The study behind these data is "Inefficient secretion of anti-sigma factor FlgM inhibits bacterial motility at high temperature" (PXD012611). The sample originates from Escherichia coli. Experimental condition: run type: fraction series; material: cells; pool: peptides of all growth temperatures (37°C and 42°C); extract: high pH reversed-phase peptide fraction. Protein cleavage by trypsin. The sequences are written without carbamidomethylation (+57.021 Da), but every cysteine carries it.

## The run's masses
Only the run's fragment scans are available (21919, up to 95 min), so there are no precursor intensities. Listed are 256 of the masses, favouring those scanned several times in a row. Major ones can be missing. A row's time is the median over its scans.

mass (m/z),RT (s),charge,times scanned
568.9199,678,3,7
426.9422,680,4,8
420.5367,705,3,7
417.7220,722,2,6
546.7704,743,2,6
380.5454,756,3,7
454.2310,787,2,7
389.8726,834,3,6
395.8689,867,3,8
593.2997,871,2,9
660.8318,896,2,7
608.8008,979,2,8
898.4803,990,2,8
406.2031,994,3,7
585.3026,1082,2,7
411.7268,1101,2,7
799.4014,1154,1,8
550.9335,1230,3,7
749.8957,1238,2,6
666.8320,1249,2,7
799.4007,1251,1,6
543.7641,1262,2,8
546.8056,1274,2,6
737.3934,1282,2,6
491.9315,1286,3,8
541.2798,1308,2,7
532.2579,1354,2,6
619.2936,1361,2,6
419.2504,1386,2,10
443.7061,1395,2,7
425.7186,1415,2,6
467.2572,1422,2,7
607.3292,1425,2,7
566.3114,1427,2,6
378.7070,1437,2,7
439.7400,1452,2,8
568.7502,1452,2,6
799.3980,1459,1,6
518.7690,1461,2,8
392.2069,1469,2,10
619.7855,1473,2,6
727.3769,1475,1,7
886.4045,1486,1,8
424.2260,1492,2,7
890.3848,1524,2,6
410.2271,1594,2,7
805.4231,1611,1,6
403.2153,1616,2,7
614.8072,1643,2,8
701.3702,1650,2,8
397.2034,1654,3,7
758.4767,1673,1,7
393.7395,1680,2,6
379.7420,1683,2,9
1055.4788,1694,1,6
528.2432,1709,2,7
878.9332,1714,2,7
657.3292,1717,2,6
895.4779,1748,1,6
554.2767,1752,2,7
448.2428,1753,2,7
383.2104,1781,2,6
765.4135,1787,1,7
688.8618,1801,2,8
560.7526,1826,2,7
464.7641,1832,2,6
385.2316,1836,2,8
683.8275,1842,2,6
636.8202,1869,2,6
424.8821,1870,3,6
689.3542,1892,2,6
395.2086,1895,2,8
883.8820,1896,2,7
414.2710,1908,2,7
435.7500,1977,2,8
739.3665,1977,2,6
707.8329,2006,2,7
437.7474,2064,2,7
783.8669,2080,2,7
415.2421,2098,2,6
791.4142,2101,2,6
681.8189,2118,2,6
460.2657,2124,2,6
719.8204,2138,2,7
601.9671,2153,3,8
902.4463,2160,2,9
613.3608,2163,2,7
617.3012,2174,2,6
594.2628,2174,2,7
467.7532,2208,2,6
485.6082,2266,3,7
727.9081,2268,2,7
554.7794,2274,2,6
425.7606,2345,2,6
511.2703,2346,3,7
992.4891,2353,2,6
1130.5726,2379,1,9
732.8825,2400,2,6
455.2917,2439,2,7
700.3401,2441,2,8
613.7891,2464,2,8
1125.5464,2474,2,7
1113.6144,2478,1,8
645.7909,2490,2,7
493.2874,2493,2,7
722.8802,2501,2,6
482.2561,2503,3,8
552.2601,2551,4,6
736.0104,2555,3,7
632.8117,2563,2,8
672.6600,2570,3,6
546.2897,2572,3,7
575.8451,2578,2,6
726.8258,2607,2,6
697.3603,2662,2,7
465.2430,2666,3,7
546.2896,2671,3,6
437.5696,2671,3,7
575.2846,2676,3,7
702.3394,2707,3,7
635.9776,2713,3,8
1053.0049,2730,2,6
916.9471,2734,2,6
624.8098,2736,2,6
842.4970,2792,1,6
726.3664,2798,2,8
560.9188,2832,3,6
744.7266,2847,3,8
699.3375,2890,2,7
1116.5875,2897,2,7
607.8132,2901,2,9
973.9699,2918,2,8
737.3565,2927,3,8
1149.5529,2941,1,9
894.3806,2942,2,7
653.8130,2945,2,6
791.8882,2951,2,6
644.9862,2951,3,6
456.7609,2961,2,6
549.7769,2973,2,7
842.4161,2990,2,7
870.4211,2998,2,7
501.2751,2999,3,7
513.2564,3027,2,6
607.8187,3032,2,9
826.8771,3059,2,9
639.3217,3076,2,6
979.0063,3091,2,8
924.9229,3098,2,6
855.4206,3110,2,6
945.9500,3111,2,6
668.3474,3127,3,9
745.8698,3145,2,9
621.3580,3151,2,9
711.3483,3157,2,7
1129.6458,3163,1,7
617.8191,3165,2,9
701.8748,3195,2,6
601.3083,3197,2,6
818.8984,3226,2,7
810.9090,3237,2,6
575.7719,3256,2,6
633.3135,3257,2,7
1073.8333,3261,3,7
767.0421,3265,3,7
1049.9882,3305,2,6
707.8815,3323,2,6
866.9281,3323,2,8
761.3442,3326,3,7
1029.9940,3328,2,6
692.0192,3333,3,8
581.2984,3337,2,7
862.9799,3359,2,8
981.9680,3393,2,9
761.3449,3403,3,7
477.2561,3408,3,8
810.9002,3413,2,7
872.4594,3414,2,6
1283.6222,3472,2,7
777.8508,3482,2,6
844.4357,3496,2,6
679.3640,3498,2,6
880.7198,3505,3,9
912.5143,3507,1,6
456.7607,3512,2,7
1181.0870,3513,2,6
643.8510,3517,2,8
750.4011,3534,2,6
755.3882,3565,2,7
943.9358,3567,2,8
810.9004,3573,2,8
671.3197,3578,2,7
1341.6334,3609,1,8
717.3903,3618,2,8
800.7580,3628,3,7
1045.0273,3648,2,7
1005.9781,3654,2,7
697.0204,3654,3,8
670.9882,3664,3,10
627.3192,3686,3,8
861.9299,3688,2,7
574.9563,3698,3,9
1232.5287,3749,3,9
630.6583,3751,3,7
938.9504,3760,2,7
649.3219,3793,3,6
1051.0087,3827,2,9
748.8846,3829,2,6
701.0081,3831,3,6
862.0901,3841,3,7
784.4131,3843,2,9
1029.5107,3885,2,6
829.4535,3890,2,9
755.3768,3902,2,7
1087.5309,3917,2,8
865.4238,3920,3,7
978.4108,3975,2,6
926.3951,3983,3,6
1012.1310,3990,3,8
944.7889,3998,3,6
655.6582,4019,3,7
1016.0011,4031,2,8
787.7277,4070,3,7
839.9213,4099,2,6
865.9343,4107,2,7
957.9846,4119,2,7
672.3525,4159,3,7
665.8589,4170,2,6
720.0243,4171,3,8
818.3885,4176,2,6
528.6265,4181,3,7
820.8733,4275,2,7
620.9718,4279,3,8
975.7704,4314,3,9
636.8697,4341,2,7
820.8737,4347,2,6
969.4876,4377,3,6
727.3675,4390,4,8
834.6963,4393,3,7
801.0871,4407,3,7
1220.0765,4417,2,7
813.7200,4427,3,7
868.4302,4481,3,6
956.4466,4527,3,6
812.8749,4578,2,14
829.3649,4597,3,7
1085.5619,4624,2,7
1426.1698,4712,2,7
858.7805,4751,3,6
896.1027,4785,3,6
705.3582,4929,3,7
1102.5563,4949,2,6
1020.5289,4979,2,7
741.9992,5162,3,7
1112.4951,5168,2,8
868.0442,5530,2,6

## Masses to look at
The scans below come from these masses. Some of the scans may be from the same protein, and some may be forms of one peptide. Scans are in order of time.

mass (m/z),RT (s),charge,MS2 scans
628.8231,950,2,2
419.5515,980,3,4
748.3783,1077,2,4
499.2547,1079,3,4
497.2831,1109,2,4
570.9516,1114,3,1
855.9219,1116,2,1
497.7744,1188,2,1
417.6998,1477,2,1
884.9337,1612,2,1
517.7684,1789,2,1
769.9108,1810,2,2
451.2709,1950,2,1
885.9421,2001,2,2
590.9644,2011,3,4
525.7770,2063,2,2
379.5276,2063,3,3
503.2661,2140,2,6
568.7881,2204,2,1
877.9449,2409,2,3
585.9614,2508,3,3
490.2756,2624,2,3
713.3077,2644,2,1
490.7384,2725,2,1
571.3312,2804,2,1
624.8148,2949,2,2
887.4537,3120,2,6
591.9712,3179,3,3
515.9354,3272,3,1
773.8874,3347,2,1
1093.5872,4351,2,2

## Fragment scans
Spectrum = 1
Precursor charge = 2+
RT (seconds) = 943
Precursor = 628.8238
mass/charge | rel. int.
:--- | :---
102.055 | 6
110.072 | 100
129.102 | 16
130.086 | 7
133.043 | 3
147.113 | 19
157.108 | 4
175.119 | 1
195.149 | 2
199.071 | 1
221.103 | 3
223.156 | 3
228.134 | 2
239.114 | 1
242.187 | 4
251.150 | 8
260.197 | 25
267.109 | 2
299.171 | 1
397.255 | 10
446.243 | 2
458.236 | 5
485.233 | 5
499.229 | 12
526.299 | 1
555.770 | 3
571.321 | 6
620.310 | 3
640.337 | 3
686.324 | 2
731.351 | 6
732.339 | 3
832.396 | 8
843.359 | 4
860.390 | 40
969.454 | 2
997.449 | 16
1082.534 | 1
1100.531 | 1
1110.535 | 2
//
Fragment matches: 110.072 = immonium H; 860.390 = b_7; 260.197 = y_2; 147.113 = y_1; 129.102 = y_1-H2O; 997.449 = b_8; 499.229 = b_8^2+; 397.255 = y_3; 832.396 = a_7; 251.150 = HL internal; 130.086 = y_1-NH3; 731.351 = b_6; 102.055 = immonium E; 571.321 = b_5; 458.236 = b_4; 242.187 = y_2-H2O; 843.359 = b_7-NH3; 223.156 = HL-CO internal; 133.043 = immonium C(cam); 620.310 = precursor-NH3^2+; 555.770 = b_9^2+; 267.109 = EH internal; 969.454 = a_8; 1110.535 = b_9; 686.324 = y_5; 1082.534 = y_9-H2O; 526.299 = y_4; 239.114 = EH-CO internal; 1100.531 = y_9
Proposed peptide: RTAEICEHLK
Confidence: very high

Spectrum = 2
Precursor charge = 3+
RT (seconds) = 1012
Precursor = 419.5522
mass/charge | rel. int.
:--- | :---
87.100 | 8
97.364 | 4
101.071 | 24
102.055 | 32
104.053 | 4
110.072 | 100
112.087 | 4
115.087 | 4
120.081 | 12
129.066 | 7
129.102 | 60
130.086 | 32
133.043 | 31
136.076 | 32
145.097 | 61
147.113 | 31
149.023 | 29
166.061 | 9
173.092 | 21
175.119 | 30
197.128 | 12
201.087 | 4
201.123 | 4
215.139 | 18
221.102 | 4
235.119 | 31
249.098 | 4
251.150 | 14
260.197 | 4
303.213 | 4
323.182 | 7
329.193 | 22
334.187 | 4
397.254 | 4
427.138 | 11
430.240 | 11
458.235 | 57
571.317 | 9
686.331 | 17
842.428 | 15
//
The same neutral mass as scan 1, in a different charge state. The peaks in common include scan 1's b_4, b_5, y_1, y_2, y_3 and y_5.
Fragment matches: 110.072 = immonium H; 129.102 = y_1-H2O; 458.235 = b_4; 102.055 = immonium E; 130.086 = y_1-NH3; 133.043 = immonium C(cam); 147.113 = y_1; 329.193 = b_3; 686.331 = y_5; 430.240 = a_4; 427.138 = CEH internal; 571.317 = b_5; 397.254 = y_3; 260.197 = y_2; 112.087 = immonium R-NH3
Proposed peptide: RTAEICEHLK
Confidence: very high

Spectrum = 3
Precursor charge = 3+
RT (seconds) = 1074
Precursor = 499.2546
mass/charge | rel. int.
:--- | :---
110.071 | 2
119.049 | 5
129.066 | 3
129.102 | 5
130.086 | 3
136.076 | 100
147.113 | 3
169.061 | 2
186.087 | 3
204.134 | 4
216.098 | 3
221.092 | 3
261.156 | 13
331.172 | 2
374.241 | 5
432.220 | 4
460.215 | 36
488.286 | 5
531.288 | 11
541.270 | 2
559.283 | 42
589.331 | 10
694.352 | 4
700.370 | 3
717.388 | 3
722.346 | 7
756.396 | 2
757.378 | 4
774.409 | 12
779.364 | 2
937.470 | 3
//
Fragment matches: 136.076 = immonium Y; 559.283 = b_5; 460.215 = b_4; 261.156 = y_3; 774.409 = y_8; 531.288 = a_5; 589.331 = y_6; 722.346 = b_6; 374.241 = y_4; 129.102 = y_1-H2O; 488.286 = y_5; 757.378 = y_8-NH3; 432.220 = a_4; 694.352 = a_6; 204.134 = y_2; 147.113 = y_1; 216.098 = TN internal; 186.087 = GQ internal; 717.388 = y_7; 221.092 = YG internal; 130.086 = y_1-NH3; 937.470 = y_9; 779.364 = b_7; 756.396 = y_8-H2O; 541.270 = b_5-H2O; 331.172 = b_3
Proposed peptide: RSSEVYGQTNIGGK
Confidence: very high

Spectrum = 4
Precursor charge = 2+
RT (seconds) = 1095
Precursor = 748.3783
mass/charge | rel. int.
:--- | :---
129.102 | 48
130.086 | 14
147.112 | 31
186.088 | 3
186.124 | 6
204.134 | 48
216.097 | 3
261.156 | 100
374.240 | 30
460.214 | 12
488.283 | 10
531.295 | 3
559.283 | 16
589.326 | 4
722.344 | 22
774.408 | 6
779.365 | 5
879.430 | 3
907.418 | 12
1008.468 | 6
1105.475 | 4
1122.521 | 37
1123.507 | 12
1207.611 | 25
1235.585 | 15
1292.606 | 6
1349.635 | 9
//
The same neutral mass as scan 3, in a different charge state and at about the same time. Shared peaks include that scan's b_7, y_1, y_2, y_3, y_4, y_5, y_6 and y_8.
Fragment matches: 261.156 = y_3; 204.134 = y_2; 129.102 = y_1-H2O; 1122.521 = b_10; 147.112 = y_1; 374.240 = y_4; 722.344 = b_6; 559.283 = b_5; 1235.585 = b_11; 130.086 = y_1-NH3; 907.418 = b_8; 460.214 = b_4; 488.283 = y_5; 1349.635 = b_13; 1008.468 = b_9; 186.124 = y_2-H2O; 1292.606 = b_12; 774.408 = y_8; 779.365 = b_7; 589.326 = y_6; 1105.475 = b_10-NH3; 879.430 = a_8; 186.088 = GQ internal; 216.097 = TN internal
Proposed peptide: RSSEVYGQTNIGGK
Confidence: very high

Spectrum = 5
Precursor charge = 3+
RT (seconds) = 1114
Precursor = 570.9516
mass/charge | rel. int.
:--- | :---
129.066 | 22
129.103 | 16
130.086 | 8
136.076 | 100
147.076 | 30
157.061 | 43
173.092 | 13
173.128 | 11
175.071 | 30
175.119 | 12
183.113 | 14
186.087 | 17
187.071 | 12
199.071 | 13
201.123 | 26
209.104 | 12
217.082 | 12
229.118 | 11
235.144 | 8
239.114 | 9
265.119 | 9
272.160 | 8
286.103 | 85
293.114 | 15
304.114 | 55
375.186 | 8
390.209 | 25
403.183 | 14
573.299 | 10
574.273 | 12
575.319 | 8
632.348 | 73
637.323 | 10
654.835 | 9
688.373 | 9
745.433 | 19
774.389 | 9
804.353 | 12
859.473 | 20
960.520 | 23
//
Fragment matches: 136.076 = immonium Y; 286.103 = b_3-H2O; 632.348 = y_7; 304.114 = b_3; 157.061 = b_2-H2O; 147.076 = a_2; 175.071 = b_2; 201.123 = EV-CO internal; 390.209 = y_4; 960.520 = y_10; 859.473 = y_9; 745.433 = y_8; 186.087 = GQ internal; 403.183 = b_4; 199.071 = SE-H2O internal; 217.082 = SE internal; 175.119 = y_1; 229.118 = EV internal; 573.299 = y_12^2+; 654.835 = y_13^2+; 375.186 = a_4
Proposed peptide: SSEVYGQTNIGGKGGTR
Confidence: very high

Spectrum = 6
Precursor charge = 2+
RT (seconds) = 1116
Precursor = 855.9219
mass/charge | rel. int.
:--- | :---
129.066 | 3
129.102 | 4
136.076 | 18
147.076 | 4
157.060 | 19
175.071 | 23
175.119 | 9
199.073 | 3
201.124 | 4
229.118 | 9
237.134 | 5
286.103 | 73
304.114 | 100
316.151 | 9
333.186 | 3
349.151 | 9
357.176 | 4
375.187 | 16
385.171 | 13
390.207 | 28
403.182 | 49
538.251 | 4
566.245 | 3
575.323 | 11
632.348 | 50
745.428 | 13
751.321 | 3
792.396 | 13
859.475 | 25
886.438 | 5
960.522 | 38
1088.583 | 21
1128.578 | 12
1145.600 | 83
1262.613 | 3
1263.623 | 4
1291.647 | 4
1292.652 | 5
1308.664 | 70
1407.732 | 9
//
The same neutral mass as scan 5, in a different charge state and at about the same time. Recurring here: that scan's b_3, b_4, y_1, y_4, y_7, y_8, y_9 and y_10.
Fragment matches: 304.114 = b_3; 1145.600 = y_12; 286.103 = b_3-H2O; 1308.664 = y_13; 632.348 = y_7; 403.182 = b_4; 960.522 = y_10; 390.207 = y_4; 859.475 = y_9; 175.071 = b_2; 1088.583 = y_11; 157.060 = b_2-H2O; 136.076 = immonium Y; 375.187 = a_4; 745.428 = y_8; 385.171 = b_4-H2O; 1128.578 = y_12-NH3; 575.323 = y_6; 316.151 = SEV internal; 349.151 = YGQ internal; 175.119 = y_1; 229.118 = EV internal; 1407.732 = y_14; 1292.652 = y_13-NH3 M+1; 538.251 = a_5; 147.076 = a_2; 201.124 = EV-CO internal; 1291.647 = y_13-NH3; 751.321 = b_7; 333.186 = y_3; 566.245 = b_5
Proposed peptide: SSEVYGQTNIGGKGGTR
Confidence: very high

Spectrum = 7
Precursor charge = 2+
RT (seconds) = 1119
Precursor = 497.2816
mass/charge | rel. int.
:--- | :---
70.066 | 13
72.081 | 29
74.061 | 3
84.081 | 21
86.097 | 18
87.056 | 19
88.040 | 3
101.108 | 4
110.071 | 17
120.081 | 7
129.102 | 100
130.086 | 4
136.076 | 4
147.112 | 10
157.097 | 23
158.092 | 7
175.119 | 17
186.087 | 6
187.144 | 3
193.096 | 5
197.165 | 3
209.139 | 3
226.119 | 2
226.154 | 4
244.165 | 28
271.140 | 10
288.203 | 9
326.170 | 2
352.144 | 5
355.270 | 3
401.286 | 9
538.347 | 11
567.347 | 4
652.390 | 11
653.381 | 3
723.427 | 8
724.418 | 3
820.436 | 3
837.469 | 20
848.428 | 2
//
Fragment matches: 129.102 = a_2; 72.081 = immonium V; 157.097 = b_2; 837.469 = y_7; 87.056 = immonium N; 86.097 = immonium L/I; 110.071 = immonium H; 175.119 = y_1; 652.390 = y_5; 538.347 = y_4; 271.140 = b_3; 288.203 = y_2; 401.286 = y_3; 723.427 = y_6; 158.092 = y_1-NH3; 186.087 = NA internal; 820.436 = y_7-NH3
Proposed peptide: GVNANHIIR
Confidence: very high

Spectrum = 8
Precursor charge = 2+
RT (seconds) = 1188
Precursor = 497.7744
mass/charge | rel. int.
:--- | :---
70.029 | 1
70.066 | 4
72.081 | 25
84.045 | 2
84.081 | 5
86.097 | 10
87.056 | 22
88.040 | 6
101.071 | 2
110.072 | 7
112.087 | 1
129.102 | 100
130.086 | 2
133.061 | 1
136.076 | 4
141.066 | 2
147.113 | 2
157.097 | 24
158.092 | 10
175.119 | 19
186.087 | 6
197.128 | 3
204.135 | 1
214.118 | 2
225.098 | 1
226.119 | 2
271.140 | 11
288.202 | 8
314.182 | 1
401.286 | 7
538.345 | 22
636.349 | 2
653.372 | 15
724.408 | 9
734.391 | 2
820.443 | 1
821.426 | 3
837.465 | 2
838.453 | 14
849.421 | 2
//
Relative to scan 7, this peptide measures about 0.99 Da heavier. Recurring here: scan 7's b_2, b_3, y_1, y_2, y_3 and y_4. Shifted by that mass: that scan's y_5 to 653.372, y_6 to 724.408, y_7 to 838.453.
Fragment matches: 129.102 = a_2; 72.081 = immonium V; 157.097 = b_2; 87.056 = immonium N; 538.345 = y_4; 175.119 = y_1; 653.372 = y_5; 838.453 = y_7; 271.140 = b_3; 86.097 = immonium L/I; 158.092 = y_1-NH3; 724.408 = y_6; 288.202 = y_2; 401.286 = y_3; 110.072 = immonium H; 186.087 = NA internal; 821.426 = y_7-NH3; 636.349 = y_5-NH3; 214.118 = VN internal; 112.087 = immonium R-NH3
Proposed peptide: GVNAN(+0.98)HIIR
Confidence: very high

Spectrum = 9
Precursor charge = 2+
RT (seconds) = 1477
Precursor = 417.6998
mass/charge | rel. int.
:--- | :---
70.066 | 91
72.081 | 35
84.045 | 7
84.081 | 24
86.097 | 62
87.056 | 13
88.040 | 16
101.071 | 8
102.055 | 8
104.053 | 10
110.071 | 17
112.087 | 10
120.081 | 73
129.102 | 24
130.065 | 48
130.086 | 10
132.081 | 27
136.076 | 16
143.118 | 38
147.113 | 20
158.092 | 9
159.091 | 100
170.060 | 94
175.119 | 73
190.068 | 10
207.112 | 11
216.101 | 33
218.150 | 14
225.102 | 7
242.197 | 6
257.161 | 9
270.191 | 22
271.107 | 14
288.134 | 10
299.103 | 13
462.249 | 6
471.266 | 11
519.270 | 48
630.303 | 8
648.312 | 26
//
Fragment matches: 159.091 = immonium W; 175.119 = y_1; 519.270 = y_5; 72.081 = immonium V; 648.312 = y_6; 288.134 = a_2; 104.053 = immonium M; 112.087 = immonium R-NH3; 257.161 = y_2-NH3; 158.092 = y_1-NH3; 102.055 = immonium E; 630.303 = y_6-H2O; 84.045 = immonium E-H2O; 462.249 = y_4
Proposed peptide: WEGGMVR
Confidence: very high

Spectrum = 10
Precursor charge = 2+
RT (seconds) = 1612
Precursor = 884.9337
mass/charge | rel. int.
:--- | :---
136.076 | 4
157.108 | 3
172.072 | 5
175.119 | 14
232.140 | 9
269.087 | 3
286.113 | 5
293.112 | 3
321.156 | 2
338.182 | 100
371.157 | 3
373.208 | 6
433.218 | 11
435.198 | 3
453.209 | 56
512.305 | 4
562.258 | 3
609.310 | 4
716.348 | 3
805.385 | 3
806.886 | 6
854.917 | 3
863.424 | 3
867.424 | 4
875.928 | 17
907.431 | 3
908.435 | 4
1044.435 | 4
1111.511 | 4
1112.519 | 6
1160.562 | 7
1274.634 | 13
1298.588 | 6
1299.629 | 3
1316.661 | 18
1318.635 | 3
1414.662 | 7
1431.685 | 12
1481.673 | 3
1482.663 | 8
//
Fragment matches: 338.182 = y_2; 453.209 = y_3; 1316.661 = b_11; 875.928 = precursor-H2O^2+; 175.119 = y_1; 1431.685 = b_12; 433.218 = b_3; 1160.562 = b_10; 1414.662 = b_12-NH3; 609.310 = y_4; 136.076 = immonium Y; 716.348 = b_12^2+; 435.198 = y_3-H2O; 157.108 = y_1-H2O; 1299.629 = b_11-NH3; 1318.635 = y_11-H2O; 321.156 = y_2-NH3
Proposed peptide: EFRPGIETTERN(+0.98)YR
Confidence: moderate

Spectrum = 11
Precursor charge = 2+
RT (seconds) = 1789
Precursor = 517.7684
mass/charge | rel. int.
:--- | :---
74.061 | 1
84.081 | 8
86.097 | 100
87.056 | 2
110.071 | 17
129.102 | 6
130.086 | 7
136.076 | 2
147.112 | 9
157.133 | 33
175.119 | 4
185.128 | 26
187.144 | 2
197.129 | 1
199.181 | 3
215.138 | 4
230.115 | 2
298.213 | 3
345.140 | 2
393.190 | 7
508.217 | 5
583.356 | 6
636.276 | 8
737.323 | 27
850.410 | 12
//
Fragment matches: 86.097 = immonium L/I; 157.133 = a_2; 737.323 = y_6; 185.128 = b_2; 850.410 = y_7; 636.276 = y_5; 393.190 = y_3; 508.217 = y_4; 215.138 = IT internal; 175.119 = y_1; 298.213 = b_3; 187.144 = IT-CO internal; 230.115 = TQ internal; 345.140 = TQD internal; 74.061 = immonium T; 197.129 = IT-H2O internal
Proposed peptide: ALITQDMSR
Confidence: very high

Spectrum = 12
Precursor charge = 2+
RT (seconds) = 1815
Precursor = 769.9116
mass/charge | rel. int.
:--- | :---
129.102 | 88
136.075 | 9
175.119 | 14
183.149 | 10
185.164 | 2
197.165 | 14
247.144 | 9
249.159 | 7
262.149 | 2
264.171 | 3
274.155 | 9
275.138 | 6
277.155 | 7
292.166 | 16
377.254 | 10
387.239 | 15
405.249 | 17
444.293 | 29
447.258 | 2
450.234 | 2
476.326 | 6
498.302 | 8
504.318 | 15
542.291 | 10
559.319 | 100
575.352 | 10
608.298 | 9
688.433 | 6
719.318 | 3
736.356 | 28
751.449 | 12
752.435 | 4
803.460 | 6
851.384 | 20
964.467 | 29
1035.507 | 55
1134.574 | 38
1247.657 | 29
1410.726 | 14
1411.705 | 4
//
Fragment matches: 1035.507 = y_10; 1134.574 = y_11; 964.467 = y_9; 1247.657 = y_12; 736.356 = y_7; 851.384 = y_8; 405.249 = b_3; 292.166 = b_2; 504.318 = b_4; 387.239 = b_3-H2O; 175.119 = y_1; 1410.726 = y_13; 575.352 = b_5; 377.254 = a_3; 136.075 = immonium Y; 608.298 = y_6; 274.155 = b_2-H2O; 277.155 = YI internal; 249.159 = YI-CO internal; 688.433 = b_6; 275.138 = b_2-NH3; 803.460 = b_7; 476.326 = a_4; 264.171 = a_2; 450.234 = y_4; 447.258 = YIVA internal; 262.149 = y_2
Proposed peptide: KYIVALDQGTTSSR
Confidence: very high

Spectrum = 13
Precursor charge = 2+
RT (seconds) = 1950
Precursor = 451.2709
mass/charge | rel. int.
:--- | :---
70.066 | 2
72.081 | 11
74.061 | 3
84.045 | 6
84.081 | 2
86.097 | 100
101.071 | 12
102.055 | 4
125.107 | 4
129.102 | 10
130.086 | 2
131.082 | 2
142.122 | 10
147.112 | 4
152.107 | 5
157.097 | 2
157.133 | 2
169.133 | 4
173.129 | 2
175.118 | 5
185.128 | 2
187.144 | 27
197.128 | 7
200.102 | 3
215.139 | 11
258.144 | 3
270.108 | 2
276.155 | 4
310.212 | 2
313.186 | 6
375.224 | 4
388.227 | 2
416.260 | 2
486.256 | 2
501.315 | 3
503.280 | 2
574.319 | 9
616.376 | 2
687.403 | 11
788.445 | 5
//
Fragment matches: 86.097 = immonium L/I; 187.144 = a_2; 101.071 = immonium Q; 687.403 = y_6; 215.139 = b_2; 72.081 = immonium V; 129.102 = y_1-H2O; 574.319 = y_5; 197.128 = b_2-H2O; 84.045 = immonium E-H2O; 313.186 = LAQ internal; 788.445 = y_7; 276.155 = y_2; 147.112 = y_1; 375.224 = y_3; 102.055 = immonium E; 200.102 = AQ internal; 74.061 = immonium T; 258.144 = y_2-H2O; 503.280 = y_4; 84.081 = immonium K-NH3; 130.086 = y_1-NH3; 157.133 = LA-CO internal; 486.256 = y_4-NH3; 185.128 = LA internal; 310.212 = b_3-H2O
Proposed peptide: LTLAQVEK
Confidence: very high

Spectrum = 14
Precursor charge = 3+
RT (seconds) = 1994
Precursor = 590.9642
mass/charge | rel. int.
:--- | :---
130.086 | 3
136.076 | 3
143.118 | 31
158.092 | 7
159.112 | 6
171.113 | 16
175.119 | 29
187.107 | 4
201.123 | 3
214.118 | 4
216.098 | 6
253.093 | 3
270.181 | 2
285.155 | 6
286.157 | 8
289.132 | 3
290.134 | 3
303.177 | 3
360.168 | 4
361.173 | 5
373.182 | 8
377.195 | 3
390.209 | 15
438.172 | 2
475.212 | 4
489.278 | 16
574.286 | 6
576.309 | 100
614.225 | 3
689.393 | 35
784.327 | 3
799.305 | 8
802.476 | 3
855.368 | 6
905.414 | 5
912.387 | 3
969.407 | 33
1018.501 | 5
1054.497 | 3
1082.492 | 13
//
Fragment matches: 576.309 = y_5; 689.393 = y_6; 969.407 = b_9; 143.118 = a_2; 175.119 = y_1; 489.278 = y_4; 171.113 = b_2; 390.209 = y_3; 1082.492 = b_10; 373.182 = y_3-NH3; 158.092 = y_1-NH3; 216.098 = SQ internal; 855.368 = b_8; 159.112 = SV-CO internal; 905.414 = b_9-CH4SO; 1018.501 = b_10-CH4SO; 187.107 = SV internal; 784.327 = b_7; 802.476 = y_7; 201.123 = IS internal; 1054.497 = a_10; 253.093 = DH internal; 303.177 = y_2; 438.172 = HDAN internal; 270.181 = b_3
Proposed peptide: AVVM(+15.99)DHDANIISVSQR
Confidence: very high

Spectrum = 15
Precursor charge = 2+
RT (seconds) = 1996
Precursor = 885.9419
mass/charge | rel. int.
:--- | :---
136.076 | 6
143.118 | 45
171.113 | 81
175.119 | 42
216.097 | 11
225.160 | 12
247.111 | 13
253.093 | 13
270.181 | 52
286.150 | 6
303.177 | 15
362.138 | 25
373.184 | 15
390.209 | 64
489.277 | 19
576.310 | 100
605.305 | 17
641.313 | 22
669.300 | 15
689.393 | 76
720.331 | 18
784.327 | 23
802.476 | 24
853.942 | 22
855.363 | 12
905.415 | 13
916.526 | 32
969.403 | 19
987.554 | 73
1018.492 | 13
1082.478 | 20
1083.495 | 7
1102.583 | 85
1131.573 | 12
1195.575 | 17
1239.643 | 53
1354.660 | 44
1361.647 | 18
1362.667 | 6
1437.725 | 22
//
The same neutral mass as scan 14, in a different charge state and at about the same time. Recurring here: that scan's b_9, y_1, y_2, y_3, y_4, y_5, y_6 and y_7.
Fragment matches: 576.310 = y_5; 1102.583 = y_10; 171.113 = b_2; 689.393 = y_6; 987.554 = y_9; 390.209 = y_3; 1239.643 = y_11; 270.181 = b_3; 143.118 = a_2; 1354.660 = y_12; 175.119 = y_1; 916.526 = y_8; 362.138 = VM(+15.99)D internal; 802.476 = y_7; 784.327 = b_7; 853.942 = precursor-CH4SO^2+; 969.403 = b_9; 489.277 = y_4; 720.331 = b_7-CH4SO; 1195.575 = b_11; 605.305 = b_6-CH4SO; 669.300 = b_6; 373.184 = y_3-NH3; 303.177 = y_2; 905.415 = b_9-CH4SO; 247.111 = VM(+15.99) internal; 253.093 = DH internal; 1018.492 = b_10-CH4SO; 1131.573 = b_11-CH4SO; 855.363 = b_8; 216.097 = SQ internal; 286.150 = y_2-NH3
Proposed peptide: AVVM(+15.99)DHDANIISVSQR
Confidence: very high

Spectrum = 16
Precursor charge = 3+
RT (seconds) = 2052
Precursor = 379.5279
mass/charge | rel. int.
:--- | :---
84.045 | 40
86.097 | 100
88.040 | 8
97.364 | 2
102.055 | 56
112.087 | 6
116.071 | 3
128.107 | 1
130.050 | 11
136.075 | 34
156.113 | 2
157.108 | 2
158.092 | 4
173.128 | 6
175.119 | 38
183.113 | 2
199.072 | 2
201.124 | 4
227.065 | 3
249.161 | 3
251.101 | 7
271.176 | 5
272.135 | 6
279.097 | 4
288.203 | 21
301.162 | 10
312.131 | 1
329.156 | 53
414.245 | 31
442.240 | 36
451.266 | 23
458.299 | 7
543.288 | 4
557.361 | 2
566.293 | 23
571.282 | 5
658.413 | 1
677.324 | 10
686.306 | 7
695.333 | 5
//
Fragment matches: 86.097 = immonium L/I; 102.055 = immonium E; 329.156 = b_3; 84.045 = immonium E-H2O; 175.119 = y_1; 442.240 = b_4; 136.075 = immonium Y; 414.245 = a_4; 566.293 = y_4; 451.266 = y_3; 288.203 = y_2; 301.162 = a_3; 677.324 = y_5-H2O; 88.040 = immonium D; 251.101 = DY-CO internal; 686.306 = b_6; 272.135 = b_2; 112.087 = immonium R-NH3; 271.176 = y_2-NH3; 695.333 = y_5; 571.282 = b_5; 543.288 = a_5; 158.092 = y_1-NH3; 279.097 = DY internal; 157.108 = y_1-H2O; 312.131 = b_3-NH3
Proposed peptide: RDGLEDYIR
Confidence: very high

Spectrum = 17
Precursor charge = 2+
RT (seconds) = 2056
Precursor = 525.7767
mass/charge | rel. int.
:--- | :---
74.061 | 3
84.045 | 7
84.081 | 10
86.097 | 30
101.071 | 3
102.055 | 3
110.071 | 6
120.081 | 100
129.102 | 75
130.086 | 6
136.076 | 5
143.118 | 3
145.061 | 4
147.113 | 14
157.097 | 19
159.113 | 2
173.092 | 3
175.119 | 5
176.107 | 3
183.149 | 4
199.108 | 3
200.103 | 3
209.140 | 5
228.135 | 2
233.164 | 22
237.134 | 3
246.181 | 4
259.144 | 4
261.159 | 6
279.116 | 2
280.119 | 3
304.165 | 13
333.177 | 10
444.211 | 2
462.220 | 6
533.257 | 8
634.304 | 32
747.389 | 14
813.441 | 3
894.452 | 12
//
Fragment matches: 120.081 = immonium F; 129.102 = a_2; 634.304 = y_6; 86.097 = immonium L/I; 233.164 = FL-CO internal; 157.097 = b_2; 147.113 = y_1; 747.389 = y_7; 304.165 = b_3; 894.452 = y_8; 333.177 = y_3; 84.081 = immonium K-NH3; 533.257 = y_5; 84.045 = immonium E-H2O; 130.086 = y_1-NH3; 261.159 = FL internal; 462.220 = y_4; 102.055 = immonium E; 173.092 = TA internal; 74.061 = immonium T; 444.211 = y_4-H2O
Proposed peptide: GVFLTAEGEK
Confidence: very high

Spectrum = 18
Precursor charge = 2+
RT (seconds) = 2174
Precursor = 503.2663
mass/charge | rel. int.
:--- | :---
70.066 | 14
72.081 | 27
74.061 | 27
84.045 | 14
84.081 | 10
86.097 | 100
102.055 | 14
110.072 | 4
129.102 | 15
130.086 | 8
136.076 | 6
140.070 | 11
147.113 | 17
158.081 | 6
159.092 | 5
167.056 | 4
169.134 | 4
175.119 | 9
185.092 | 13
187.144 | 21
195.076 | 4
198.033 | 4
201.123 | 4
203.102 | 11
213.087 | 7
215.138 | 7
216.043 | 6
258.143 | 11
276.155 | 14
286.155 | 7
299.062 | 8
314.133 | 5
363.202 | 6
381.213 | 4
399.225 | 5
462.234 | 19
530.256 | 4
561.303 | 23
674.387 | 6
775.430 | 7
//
Fragment matches: 86.097 = immonium L/I; 74.061 = immonium T; 72.081 = immonium V; 561.303 = y_4; 187.144 = TI-CO internal; 462.234 = y_3; 147.113 = y_1; 129.102 = y_1-H2O; 102.055 = a_1; 276.155 = y_2; 84.045 = immonium E-H2O; 258.143 = y_2-H2O; 203.102 = a_2; 84.081 = immonium K-NH3; 130.086 = y_1-NH3; 286.155 = VW internal; 215.138 = TI internal; 213.087 = b_2-H2O; 775.430 = y_6; 674.387 = y_5; 314.133 = b_3-H2O; 159.092 = immonium W
Proposed peptide: ETTIVWEK
Confidence: very high

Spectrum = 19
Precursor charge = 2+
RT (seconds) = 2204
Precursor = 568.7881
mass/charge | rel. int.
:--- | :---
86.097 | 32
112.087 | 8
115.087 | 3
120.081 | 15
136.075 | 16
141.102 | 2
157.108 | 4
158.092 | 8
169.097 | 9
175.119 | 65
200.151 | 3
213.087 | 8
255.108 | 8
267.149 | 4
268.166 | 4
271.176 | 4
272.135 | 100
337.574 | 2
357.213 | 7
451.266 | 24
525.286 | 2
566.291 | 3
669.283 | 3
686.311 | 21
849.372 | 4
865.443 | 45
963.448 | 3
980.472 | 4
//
The same neutral mass as scan 16, at another charge, but 3 min later. The peaks in common include that scan's b_2, b_6, y_1, y_3 and y_4.
Fragment matches: 272.135 = b_2; 175.119 = y_1; 865.443 = y_7; 86.097 = immonium L/I; 451.266 = y_3; 686.311 = b_6; 136.075 = immonium Y; 158.092 = y_1-NH3; 255.108 = b_2-NH3; 112.087 = immonium R-NH3; 157.108 = y_1-H2O; 849.372 = b_7; 980.472 = y_8; 271.176 = y_2-NH3; 669.283 = b_6-NH3; 566.291 = y_4; 963.448 = y_8-NH3
Proposed peptide: RDGLEDYIR
Confidence: very high

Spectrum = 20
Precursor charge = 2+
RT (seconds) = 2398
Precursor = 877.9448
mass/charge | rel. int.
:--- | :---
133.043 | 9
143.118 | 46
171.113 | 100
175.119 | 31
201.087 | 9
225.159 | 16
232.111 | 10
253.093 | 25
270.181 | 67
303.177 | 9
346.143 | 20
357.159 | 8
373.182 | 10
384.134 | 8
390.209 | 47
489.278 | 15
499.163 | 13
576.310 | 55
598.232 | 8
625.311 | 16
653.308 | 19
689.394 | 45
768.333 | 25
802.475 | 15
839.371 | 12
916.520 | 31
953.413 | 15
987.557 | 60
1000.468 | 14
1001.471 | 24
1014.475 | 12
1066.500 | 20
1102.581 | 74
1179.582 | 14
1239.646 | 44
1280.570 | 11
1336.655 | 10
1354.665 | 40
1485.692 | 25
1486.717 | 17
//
Against scan 15, this peptide measures about 15.99 Da lighter. Recurring here: scan 15's y_5, y_6, y_7, y_8, y_9, y_10, y_11 and y_12. Shifted by that mass: scan 15's b_6 to 653.308, b_7 to 768.333, b_8 to 839.371, b_9 to 953.413, b_11 to 1179.582.
Fragment matches: 171.113 = b_2; 1102.581 = y_10; 270.181 = b_3; 987.557 = y_9; 576.310 = y_5; 390.209 = y_3; 143.118 = a_2; 689.394 = y_6; 1239.646 = y_11; 1354.665 = y_12; 175.119 = y_1; 916.520 = y_8; 768.333 = b_7; 253.093 = DH internal; 1066.500 = b_10; 346.143 = VMD internal; 653.308 = b_6; 625.311 = a_6; 953.413 = b_9; 489.278 = y_4; 802.475 = y_7; 1179.582 = b_11; 499.163 = MDHD internal; 839.371 = b_8; 373.182 = y_3-NH3; 1336.655 = y_12-H2O; 303.177 = y_2; 384.134 = MDH internal
Proposed peptide: AVVMDHDANIISVSQR
Confidence: very high

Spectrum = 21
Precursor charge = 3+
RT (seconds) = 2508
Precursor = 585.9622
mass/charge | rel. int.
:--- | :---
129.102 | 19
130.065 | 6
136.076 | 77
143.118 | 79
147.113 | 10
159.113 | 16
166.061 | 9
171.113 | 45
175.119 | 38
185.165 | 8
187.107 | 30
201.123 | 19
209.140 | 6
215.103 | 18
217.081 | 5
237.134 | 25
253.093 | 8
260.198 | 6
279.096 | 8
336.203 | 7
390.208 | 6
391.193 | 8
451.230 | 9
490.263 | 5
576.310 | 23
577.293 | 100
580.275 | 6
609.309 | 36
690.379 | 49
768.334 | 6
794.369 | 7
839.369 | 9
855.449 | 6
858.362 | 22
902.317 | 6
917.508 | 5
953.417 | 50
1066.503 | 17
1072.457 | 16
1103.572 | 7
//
Compared with scan 20, this peptide measures about 0.99 Da heavier. The peaks in common include that scan's b_2, b_7, b_8, b_9, b_10 and y_1. Shifted by that mass: that scan's y_3 to 391.193, y_4 to 490.263, y_5 to 577.293, y_6 to 690.379, y_8 to 917.508.
Fragment matches: 577.293 = y_5; 143.118 = a_2; 953.417 = b_9; 690.379 = y_6; 171.113 = b_2; 175.119 = y_1; 187.107 = SV internal; 201.123 = IS internal; 1066.503 = b_10; 159.113 = SV-CO internal; 839.369 = b_8; 391.193 = y_3; 253.093 = DH internal; 1103.572 = y_10; 768.334 = b_7; 490.263 = y_4; 917.508 = y_8; 217.081 = SQ(+0.98) internal
Proposed peptide: AVVMDHDANIISVSQ(+0.98)R
Confidence: high

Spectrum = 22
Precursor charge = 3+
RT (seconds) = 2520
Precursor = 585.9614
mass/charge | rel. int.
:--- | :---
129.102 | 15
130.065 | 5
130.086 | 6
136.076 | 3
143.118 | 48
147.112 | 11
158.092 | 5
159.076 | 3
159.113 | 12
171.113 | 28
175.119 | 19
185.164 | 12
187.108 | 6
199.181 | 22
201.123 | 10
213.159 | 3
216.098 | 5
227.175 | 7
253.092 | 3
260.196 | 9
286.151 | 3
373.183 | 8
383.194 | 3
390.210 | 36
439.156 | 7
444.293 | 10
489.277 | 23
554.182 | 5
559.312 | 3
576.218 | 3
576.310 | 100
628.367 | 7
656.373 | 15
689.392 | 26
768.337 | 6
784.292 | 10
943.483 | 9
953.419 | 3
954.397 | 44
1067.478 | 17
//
The same precursor as scan 21 and at about the same time. A modification may sit on another residue here, which would move the fragments between the two sites. Shared peaks include that scan's b_2, b_7 and y_1.
Fragment matches: 576.310 = y_5; 143.118 = a_2; 954.397 = b_9; 390.210 = y_3; 171.113 = b_2; 689.392 = y_6; 489.277 = y_4; 199.181 = II-CO internal; 175.119 = y_1; 1067.478 = b_10; 159.113 = SV-CO internal; 201.123 = IS internal; 373.183 = y_3-NH3; 439.156 = DHDA internal; 227.175 = II internal; 187.108 = SV internal; 768.337 = b_7; 158.092 = y_1-NH3; 216.098 = SQ internal; 253.092 = DH internal; 286.151 = y_2-NH3
Proposed peptide: AVVMDHDAN(+0.98)IISVSQR
Confidence: high

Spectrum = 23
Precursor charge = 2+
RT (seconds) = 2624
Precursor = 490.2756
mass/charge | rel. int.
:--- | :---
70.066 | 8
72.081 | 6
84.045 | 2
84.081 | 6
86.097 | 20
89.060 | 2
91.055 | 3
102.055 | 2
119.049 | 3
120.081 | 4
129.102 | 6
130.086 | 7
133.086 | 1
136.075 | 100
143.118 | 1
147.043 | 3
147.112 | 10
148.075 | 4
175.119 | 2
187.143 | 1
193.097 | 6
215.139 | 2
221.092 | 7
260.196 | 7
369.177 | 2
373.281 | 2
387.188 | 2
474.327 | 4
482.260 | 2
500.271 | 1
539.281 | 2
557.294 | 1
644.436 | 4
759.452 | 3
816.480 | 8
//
Fragment matches: 136.075 = immonium Y; 86.097 = immonium L/I; 147.112 = y_1; 816.480 = y_8; 260.196 = y_2; 130.086 = y_1-NH3; 221.092 = b_2; 193.097 = a_2; 129.102 = y_1-H2O; 84.081 = immonium K-NH3; 474.327 = y_4; 644.436 = y_6; 215.139 = IT internal; 387.188 = DGIT internal; 373.281 = y_3; 187.143 = IT-CO internal
Proposed peptide: YGDGITLIK
Confidence: very high

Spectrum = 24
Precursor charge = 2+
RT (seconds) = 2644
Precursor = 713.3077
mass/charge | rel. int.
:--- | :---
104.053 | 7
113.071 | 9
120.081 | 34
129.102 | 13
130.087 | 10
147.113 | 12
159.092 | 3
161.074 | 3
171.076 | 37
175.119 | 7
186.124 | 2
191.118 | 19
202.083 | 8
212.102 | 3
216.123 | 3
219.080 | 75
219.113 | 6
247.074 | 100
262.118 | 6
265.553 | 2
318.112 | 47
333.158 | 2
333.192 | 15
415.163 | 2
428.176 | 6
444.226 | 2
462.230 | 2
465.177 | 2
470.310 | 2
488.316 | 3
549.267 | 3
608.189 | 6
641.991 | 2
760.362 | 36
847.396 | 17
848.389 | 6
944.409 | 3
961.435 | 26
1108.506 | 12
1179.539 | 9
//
Fragment matches: 247.074 = b_2; 219.080 = a_2; 318.112 = b_3; 760.362 = y_6; 120.081 = immonium F; 961.435 = y_8; 191.118 = AF-CO internal; 847.396 = y_7; 333.192 = y_2; 129.102 = y_1-H2O; 1108.506 = y_9; 147.113 = y_1; 130.087 = y_1-NH3; 1179.539 = y_10; 202.083 = NS internal; 104.053 = immonium M; 219.113 = AF internal; 262.118 = FN internal; 428.176 = PNSE internal; 944.409 = y_8-NH3; 159.092 = immonium W; 549.267 = y_4; 212.102 = PN internal; 462.230 = y_3; 333.158 = AFN internal; 465.177 = b_4; 444.226 = y_3-H2O
Proposed peptide: DMAFNSPNSEWK
Confidence: very high

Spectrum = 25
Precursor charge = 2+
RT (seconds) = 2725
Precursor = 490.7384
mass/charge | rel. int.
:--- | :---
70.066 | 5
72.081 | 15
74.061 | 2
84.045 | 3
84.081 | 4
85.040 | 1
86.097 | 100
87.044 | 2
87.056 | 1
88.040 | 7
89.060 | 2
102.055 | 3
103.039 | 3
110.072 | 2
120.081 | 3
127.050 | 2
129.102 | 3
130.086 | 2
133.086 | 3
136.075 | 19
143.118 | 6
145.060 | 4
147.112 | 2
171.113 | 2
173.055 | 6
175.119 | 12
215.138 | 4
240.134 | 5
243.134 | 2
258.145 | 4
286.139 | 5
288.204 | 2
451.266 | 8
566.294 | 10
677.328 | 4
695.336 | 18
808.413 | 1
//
Compared with scan 19, this peptide measures about 156.10 Da lighter. The peaks in common include that scan's y_1, y_3 and y_4.
Fragment matches: 86.097 = immonium L/I; 136.075 = immonium Y; 695.336 = y_5; 175.119 = y_1; 566.294 = y_4; 451.266 = y_3; 88.040 = a_1; 143.118 = GL-CO internal; 173.055 = b_2; 286.139 = b_3; 145.060 = a_2; 677.328 = y_5-H2O; 215.138 = LE-CO internal; 258.145 = a_3; 102.055 = immonium E; 84.045 = immonium E-H2O; 288.204 = y_2; 243.134 = LE internal; 171.113 = GL internal; 808.413 = y_6
Proposed peptide: DGLEDYIR
Confidence: very high

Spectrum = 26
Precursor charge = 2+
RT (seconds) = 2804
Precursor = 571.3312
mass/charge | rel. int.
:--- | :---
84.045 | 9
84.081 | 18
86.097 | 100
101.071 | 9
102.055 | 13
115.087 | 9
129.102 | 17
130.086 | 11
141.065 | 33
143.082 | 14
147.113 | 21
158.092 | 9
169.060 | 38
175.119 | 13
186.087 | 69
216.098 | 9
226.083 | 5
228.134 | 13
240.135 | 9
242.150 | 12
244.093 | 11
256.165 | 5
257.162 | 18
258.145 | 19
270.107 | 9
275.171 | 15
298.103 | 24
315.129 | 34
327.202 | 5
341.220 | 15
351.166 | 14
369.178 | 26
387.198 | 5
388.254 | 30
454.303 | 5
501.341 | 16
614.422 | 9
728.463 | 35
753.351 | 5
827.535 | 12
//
Fragment matches: 86.097 = immonium L/I; 186.087 = b_2; 169.060 = b_2-NH3; 728.463 = y_6; 315.129 = b_3; 388.254 = y_3; 298.103 = b_3-NH3; 147.113 = y_1; 258.145 = y_2-NH3; 84.081 = immonium K-NH3; 257.162 = y_2-H2O; 129.102 = y_1-H2O; 501.341 = y_4; 341.220 = NLL internal; 275.171 = y_2; 228.134 = NL internal; 102.055 = immonium E; 827.535 = y_7; 242.150 = LQ internal; 130.086 = y_1-NH3; 244.093 = NE internal; 614.422 = y_5; 84.045 = immonium E-H2O; 158.092 = a_2; 101.071 = immonium Q; 216.098 = NE-CO internal; 454.303 = NLLL internal; 327.202 = VNL internal; 226.083 = NE-H2O internal
Proposed peptide: ANEVNLLLQK
Confidence: very high

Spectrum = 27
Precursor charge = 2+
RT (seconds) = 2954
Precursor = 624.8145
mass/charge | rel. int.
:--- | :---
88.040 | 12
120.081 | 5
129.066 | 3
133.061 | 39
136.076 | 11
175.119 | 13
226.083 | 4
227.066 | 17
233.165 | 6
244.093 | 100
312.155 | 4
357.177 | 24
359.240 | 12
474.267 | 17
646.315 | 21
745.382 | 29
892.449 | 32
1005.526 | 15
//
Fragment matches: 244.093 = b_2; 892.449 = y_8; 745.382 = y_7; 357.177 = b_3; 646.315 = y_6; 227.066 = b_2-NH3; 474.267 = y_4; 175.119 = y_1; 359.240 = y_3; 88.040 = a_1; 120.081 = immonium F; 226.083 = b_2-H2O
Proposed peptide: DQLFVGDDAIR
Confidence: very high

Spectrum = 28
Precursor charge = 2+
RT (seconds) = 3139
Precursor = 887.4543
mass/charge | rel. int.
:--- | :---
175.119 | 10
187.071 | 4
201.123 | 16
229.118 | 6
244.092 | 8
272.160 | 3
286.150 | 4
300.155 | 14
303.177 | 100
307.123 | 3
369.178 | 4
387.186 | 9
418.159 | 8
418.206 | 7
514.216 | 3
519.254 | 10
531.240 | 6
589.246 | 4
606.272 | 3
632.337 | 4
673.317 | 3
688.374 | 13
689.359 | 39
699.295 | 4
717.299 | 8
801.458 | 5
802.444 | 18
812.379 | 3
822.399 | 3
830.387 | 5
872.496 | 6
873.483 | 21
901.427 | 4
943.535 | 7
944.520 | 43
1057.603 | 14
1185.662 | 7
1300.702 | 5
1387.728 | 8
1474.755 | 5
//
Fragment matches: 303.177 = y_2; 944.520 = y_9; 689.359 = y_6; 873.483 = y_8; 802.444 = y_7; 201.123 = IS internal; 1057.603 = y_10; 300.155 = b_3; 175.119 = y_1; 519.254 = y_4; 387.186 = b_4; 1387.728 = y_13; 717.299 = b_7; 244.092 = DQ internal; 418.159 = SSDQ internal; 1185.662 = y_11; 418.206 = y_3; 229.118 = DI internal; 1300.702 = y_12; 1474.755 = y_14; 830.387 = b_8; 369.178 = b_4-H2O; 187.071 = b_2; 589.246 = b_6; 286.150 = y_2-NH3; 699.295 = b_7-H2O; 901.427 = b_9; 632.337 = y_5; 812.379 = b_8-H2O; 272.160 = a_3
Proposed peptide: ADISSDQIAAIGITN(+0.98)QR
Confidence: very high

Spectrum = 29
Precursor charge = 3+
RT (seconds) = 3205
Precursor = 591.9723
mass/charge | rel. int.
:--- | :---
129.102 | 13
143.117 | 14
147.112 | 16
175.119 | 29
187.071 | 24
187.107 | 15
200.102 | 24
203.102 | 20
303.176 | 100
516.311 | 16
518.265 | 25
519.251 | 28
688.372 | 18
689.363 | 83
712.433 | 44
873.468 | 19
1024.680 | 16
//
Same neutral mass as scan 28, in a different charge state. Shared peaks include that scan's b_2, y_1, y_2, y_4, y_6 and y_8.
Fragment matches: 303.176 = y_2; 689.363 = y_6; 175.119 = y_1; 519.251 = y_4; 187.071 = b_2; 873.468 = y_8
Proposed peptide: ADISSDQIAAIGITN(+0.98)QR
Confidence: high

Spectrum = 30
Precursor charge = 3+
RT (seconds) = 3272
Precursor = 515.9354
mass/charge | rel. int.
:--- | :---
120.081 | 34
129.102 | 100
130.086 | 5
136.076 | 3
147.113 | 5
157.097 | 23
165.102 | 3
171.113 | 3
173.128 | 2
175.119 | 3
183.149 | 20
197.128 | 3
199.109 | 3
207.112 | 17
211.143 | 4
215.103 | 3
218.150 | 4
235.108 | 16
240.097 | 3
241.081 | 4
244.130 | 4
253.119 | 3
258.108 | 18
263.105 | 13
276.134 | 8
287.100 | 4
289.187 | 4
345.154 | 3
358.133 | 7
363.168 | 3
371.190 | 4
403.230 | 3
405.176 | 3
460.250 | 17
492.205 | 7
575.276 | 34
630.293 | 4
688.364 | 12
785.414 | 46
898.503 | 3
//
Fragment matches: 129.102 = a_2; 785.414 = y_8; 120.081 = immonium F; 575.276 = y_6; 157.097 = b_2; 183.149 = LP-CO internal; 258.108 = QE internal; 207.112 = SF-CO internal; 460.250 = y_5; 235.108 = SF internal; 688.364 = y_7; 276.134 = FQ internal; 358.133 = DGNA internal; 130.086 = y_1-NH3; 147.113 = y_1; 218.150 = y_2; 289.187 = y_3; 371.190 = QEL internal; 630.293 = b_6-H2O; 244.130 = b_3; 211.143 = LP internal; 287.100 = DGN internal; 405.176 = FQE internal; 898.503 = y_9; 240.097 = QE-H2O internal; 363.168 = SFQ internal; 403.230 = y_4; 345.154 = SFQ-H2O internal
Proposed peptide: GVSFQELPIDGNAAK
Confidence: very high

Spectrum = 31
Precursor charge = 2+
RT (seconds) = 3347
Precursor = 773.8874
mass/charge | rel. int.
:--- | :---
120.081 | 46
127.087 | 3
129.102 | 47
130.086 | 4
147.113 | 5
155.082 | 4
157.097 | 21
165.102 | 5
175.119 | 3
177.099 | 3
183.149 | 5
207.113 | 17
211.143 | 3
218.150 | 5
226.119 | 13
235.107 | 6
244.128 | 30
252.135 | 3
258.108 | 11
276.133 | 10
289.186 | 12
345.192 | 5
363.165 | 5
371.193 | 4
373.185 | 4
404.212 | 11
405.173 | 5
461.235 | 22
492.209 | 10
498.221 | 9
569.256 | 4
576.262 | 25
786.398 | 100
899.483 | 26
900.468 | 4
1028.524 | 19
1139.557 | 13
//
Relative to scan 30, the neutral mass is about 0.98 Da heavier. Shared peaks include scan 30's b_2, b_3, y_1, y_2 and y_3. Shifted by that mass: scan 30's y_4 to 404.212, y_5 to 461.235, y_6 to 576.262, y_8 to 786.398, y_9 to 899.483.
Fragment matches: 786.398 = y_8; 129.102 = a_2; 120.081 = immonium F; 244.128 = b_3; 899.483 = y_9; 576.262 = y_6; 461.235 = y_5; 157.097 = b_2; 1028.524 = y_10; 207.113 = SF-CO internal; 226.119 = b_3-H2O; 1139.557 = y_11-NH3; 289.186 = y_3; 258.108 = QE internal; 404.212 = y_4; 276.133 = FQ internal; 492.209 = SFQE internal; 498.221 = PIDGN(+0.98) internal; 235.107 = SF internal; 363.165 = SFQ internal; 218.150 = y_2; 147.113 = y_1; 183.149 = LP-CO internal; 371.193 = QEL internal; 373.185 = b_4-H2O; 569.256 = PIDGN(+0.98)A internal; 130.086 = y_1-NH3; 211.143 = LP internal
Proposed peptide: GVSFQELPIDGN(+0.98)AAK
Confidence: very high

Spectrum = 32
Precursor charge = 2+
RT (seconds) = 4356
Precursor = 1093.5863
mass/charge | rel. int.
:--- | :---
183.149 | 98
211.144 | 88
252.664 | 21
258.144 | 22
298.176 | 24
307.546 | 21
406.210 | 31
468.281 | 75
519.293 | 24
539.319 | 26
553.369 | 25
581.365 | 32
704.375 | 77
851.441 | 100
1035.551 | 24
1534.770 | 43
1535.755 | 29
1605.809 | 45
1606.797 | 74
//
Fragment matches: 851.441 = y_7; 183.149 = a_2; 211.144 = b_2; 704.375 = y_6; 468.281 = b_5; 1605.809 = y_15; 1534.770 = y_14; 581.365 = b_6; 406.210 = y_3; 539.319 = PISGIA internal; 553.369 = a_6; 298.176 = PIS internal; 1035.551 = y_9; 519.293 = y_4; 258.144 = ISG internal
Proposed peptide: IPISGIAGDQQAALFGQLCVK
Confidence: high

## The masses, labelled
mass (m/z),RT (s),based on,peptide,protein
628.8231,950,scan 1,RTAEICEHLK,glpK
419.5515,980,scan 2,RTAEICEHLK,glpK
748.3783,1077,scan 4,RSSEVYGQTNIGGK,glpK
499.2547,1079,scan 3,RSSEVYGQTNIGGK,glpK
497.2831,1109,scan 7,GVNANHIIR,glpK
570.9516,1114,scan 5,SSEVYGQTNIGGKGGTR,glpK
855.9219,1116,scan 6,SSEVYGQTNIGGKGGTR,glpK
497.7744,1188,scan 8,GVNAN(+0.98)HIIR,glpK
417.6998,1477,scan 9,WEGGMVR,yicH
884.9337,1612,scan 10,EFRPGIETTERN(+0.98)YR (uncertain),"glpK, if the peptide is right"
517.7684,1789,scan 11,ALITQDMSR,ygiC
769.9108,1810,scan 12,KYIVALDQGTTSSR,glpK
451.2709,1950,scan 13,LTLAQVEK,ygiC
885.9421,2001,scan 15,AVVM(+15.99)DHDANIISVSQR,glpK
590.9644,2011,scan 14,AVVM(+15.99)DHDANIISVSQR,glpK
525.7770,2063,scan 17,GVFLTAEGEK,mntR
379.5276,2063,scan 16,RDGLEDYIR,glpK
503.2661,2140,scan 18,ETTIVWEK,glpK
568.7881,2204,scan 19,RDGLEDYIR,glpK
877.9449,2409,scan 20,AVVMDHDANIISVSQR,glpK
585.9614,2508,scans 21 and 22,AVVMDHDAN(+0.98)IISVSQR,glpK
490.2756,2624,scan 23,YGDGITLIK,rcsB
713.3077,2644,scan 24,DMAFNSPNSEWK,yicH
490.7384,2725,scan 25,DGLEDYIR,glpK
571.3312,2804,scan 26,ANEVNLLLQK,epd
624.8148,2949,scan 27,DQLFVGDDAIR,epd
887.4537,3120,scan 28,ADISSDQIAAIGITN(+0.98)QR,glpK
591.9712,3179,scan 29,ADISSDQIAAIGITN(+0.98)QR,glpK
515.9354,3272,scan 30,GVSFQELPIDGNAAK,grxC
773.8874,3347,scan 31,GVSFQELPIDGN(+0.98)AAK,grxC
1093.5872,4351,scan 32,IPISGIAGDQQAALFGQLCVK,glpK

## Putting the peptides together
- Scans 1, 2, 3, 4, 5, 6, 7, 8, 12, 14, 15, 16, 18, 19, 20, 21, 22, 25, 28, 29 and 32: 11 peptides of Glycerol kinase (glpK, P0A6F4). These scans cover residues 5-34, 68-92, 108-126, 220-258 and 371-379 of its 502 residues. Scan 10 may belong here too.
- Scans 9 and 24: 2 peptides of AsmA family protein YicH (yicH, P31433). These scans cover residues 128-139 and 331-337 of its 569 residues.
- Scans 11 and 13: 2 peptides of Putative acid--amine ligase YgiC (ygiC, P0ADT7). These scans cover residues 40-47 and 370-378 of its 386 residues.
- Scans 26 and 27: 2 peptides of D-erythrose-4-phosphate dehydrogenase (epd, P0A9B8). These scans cover residues 66-76 and 257-266 of its 339 residues.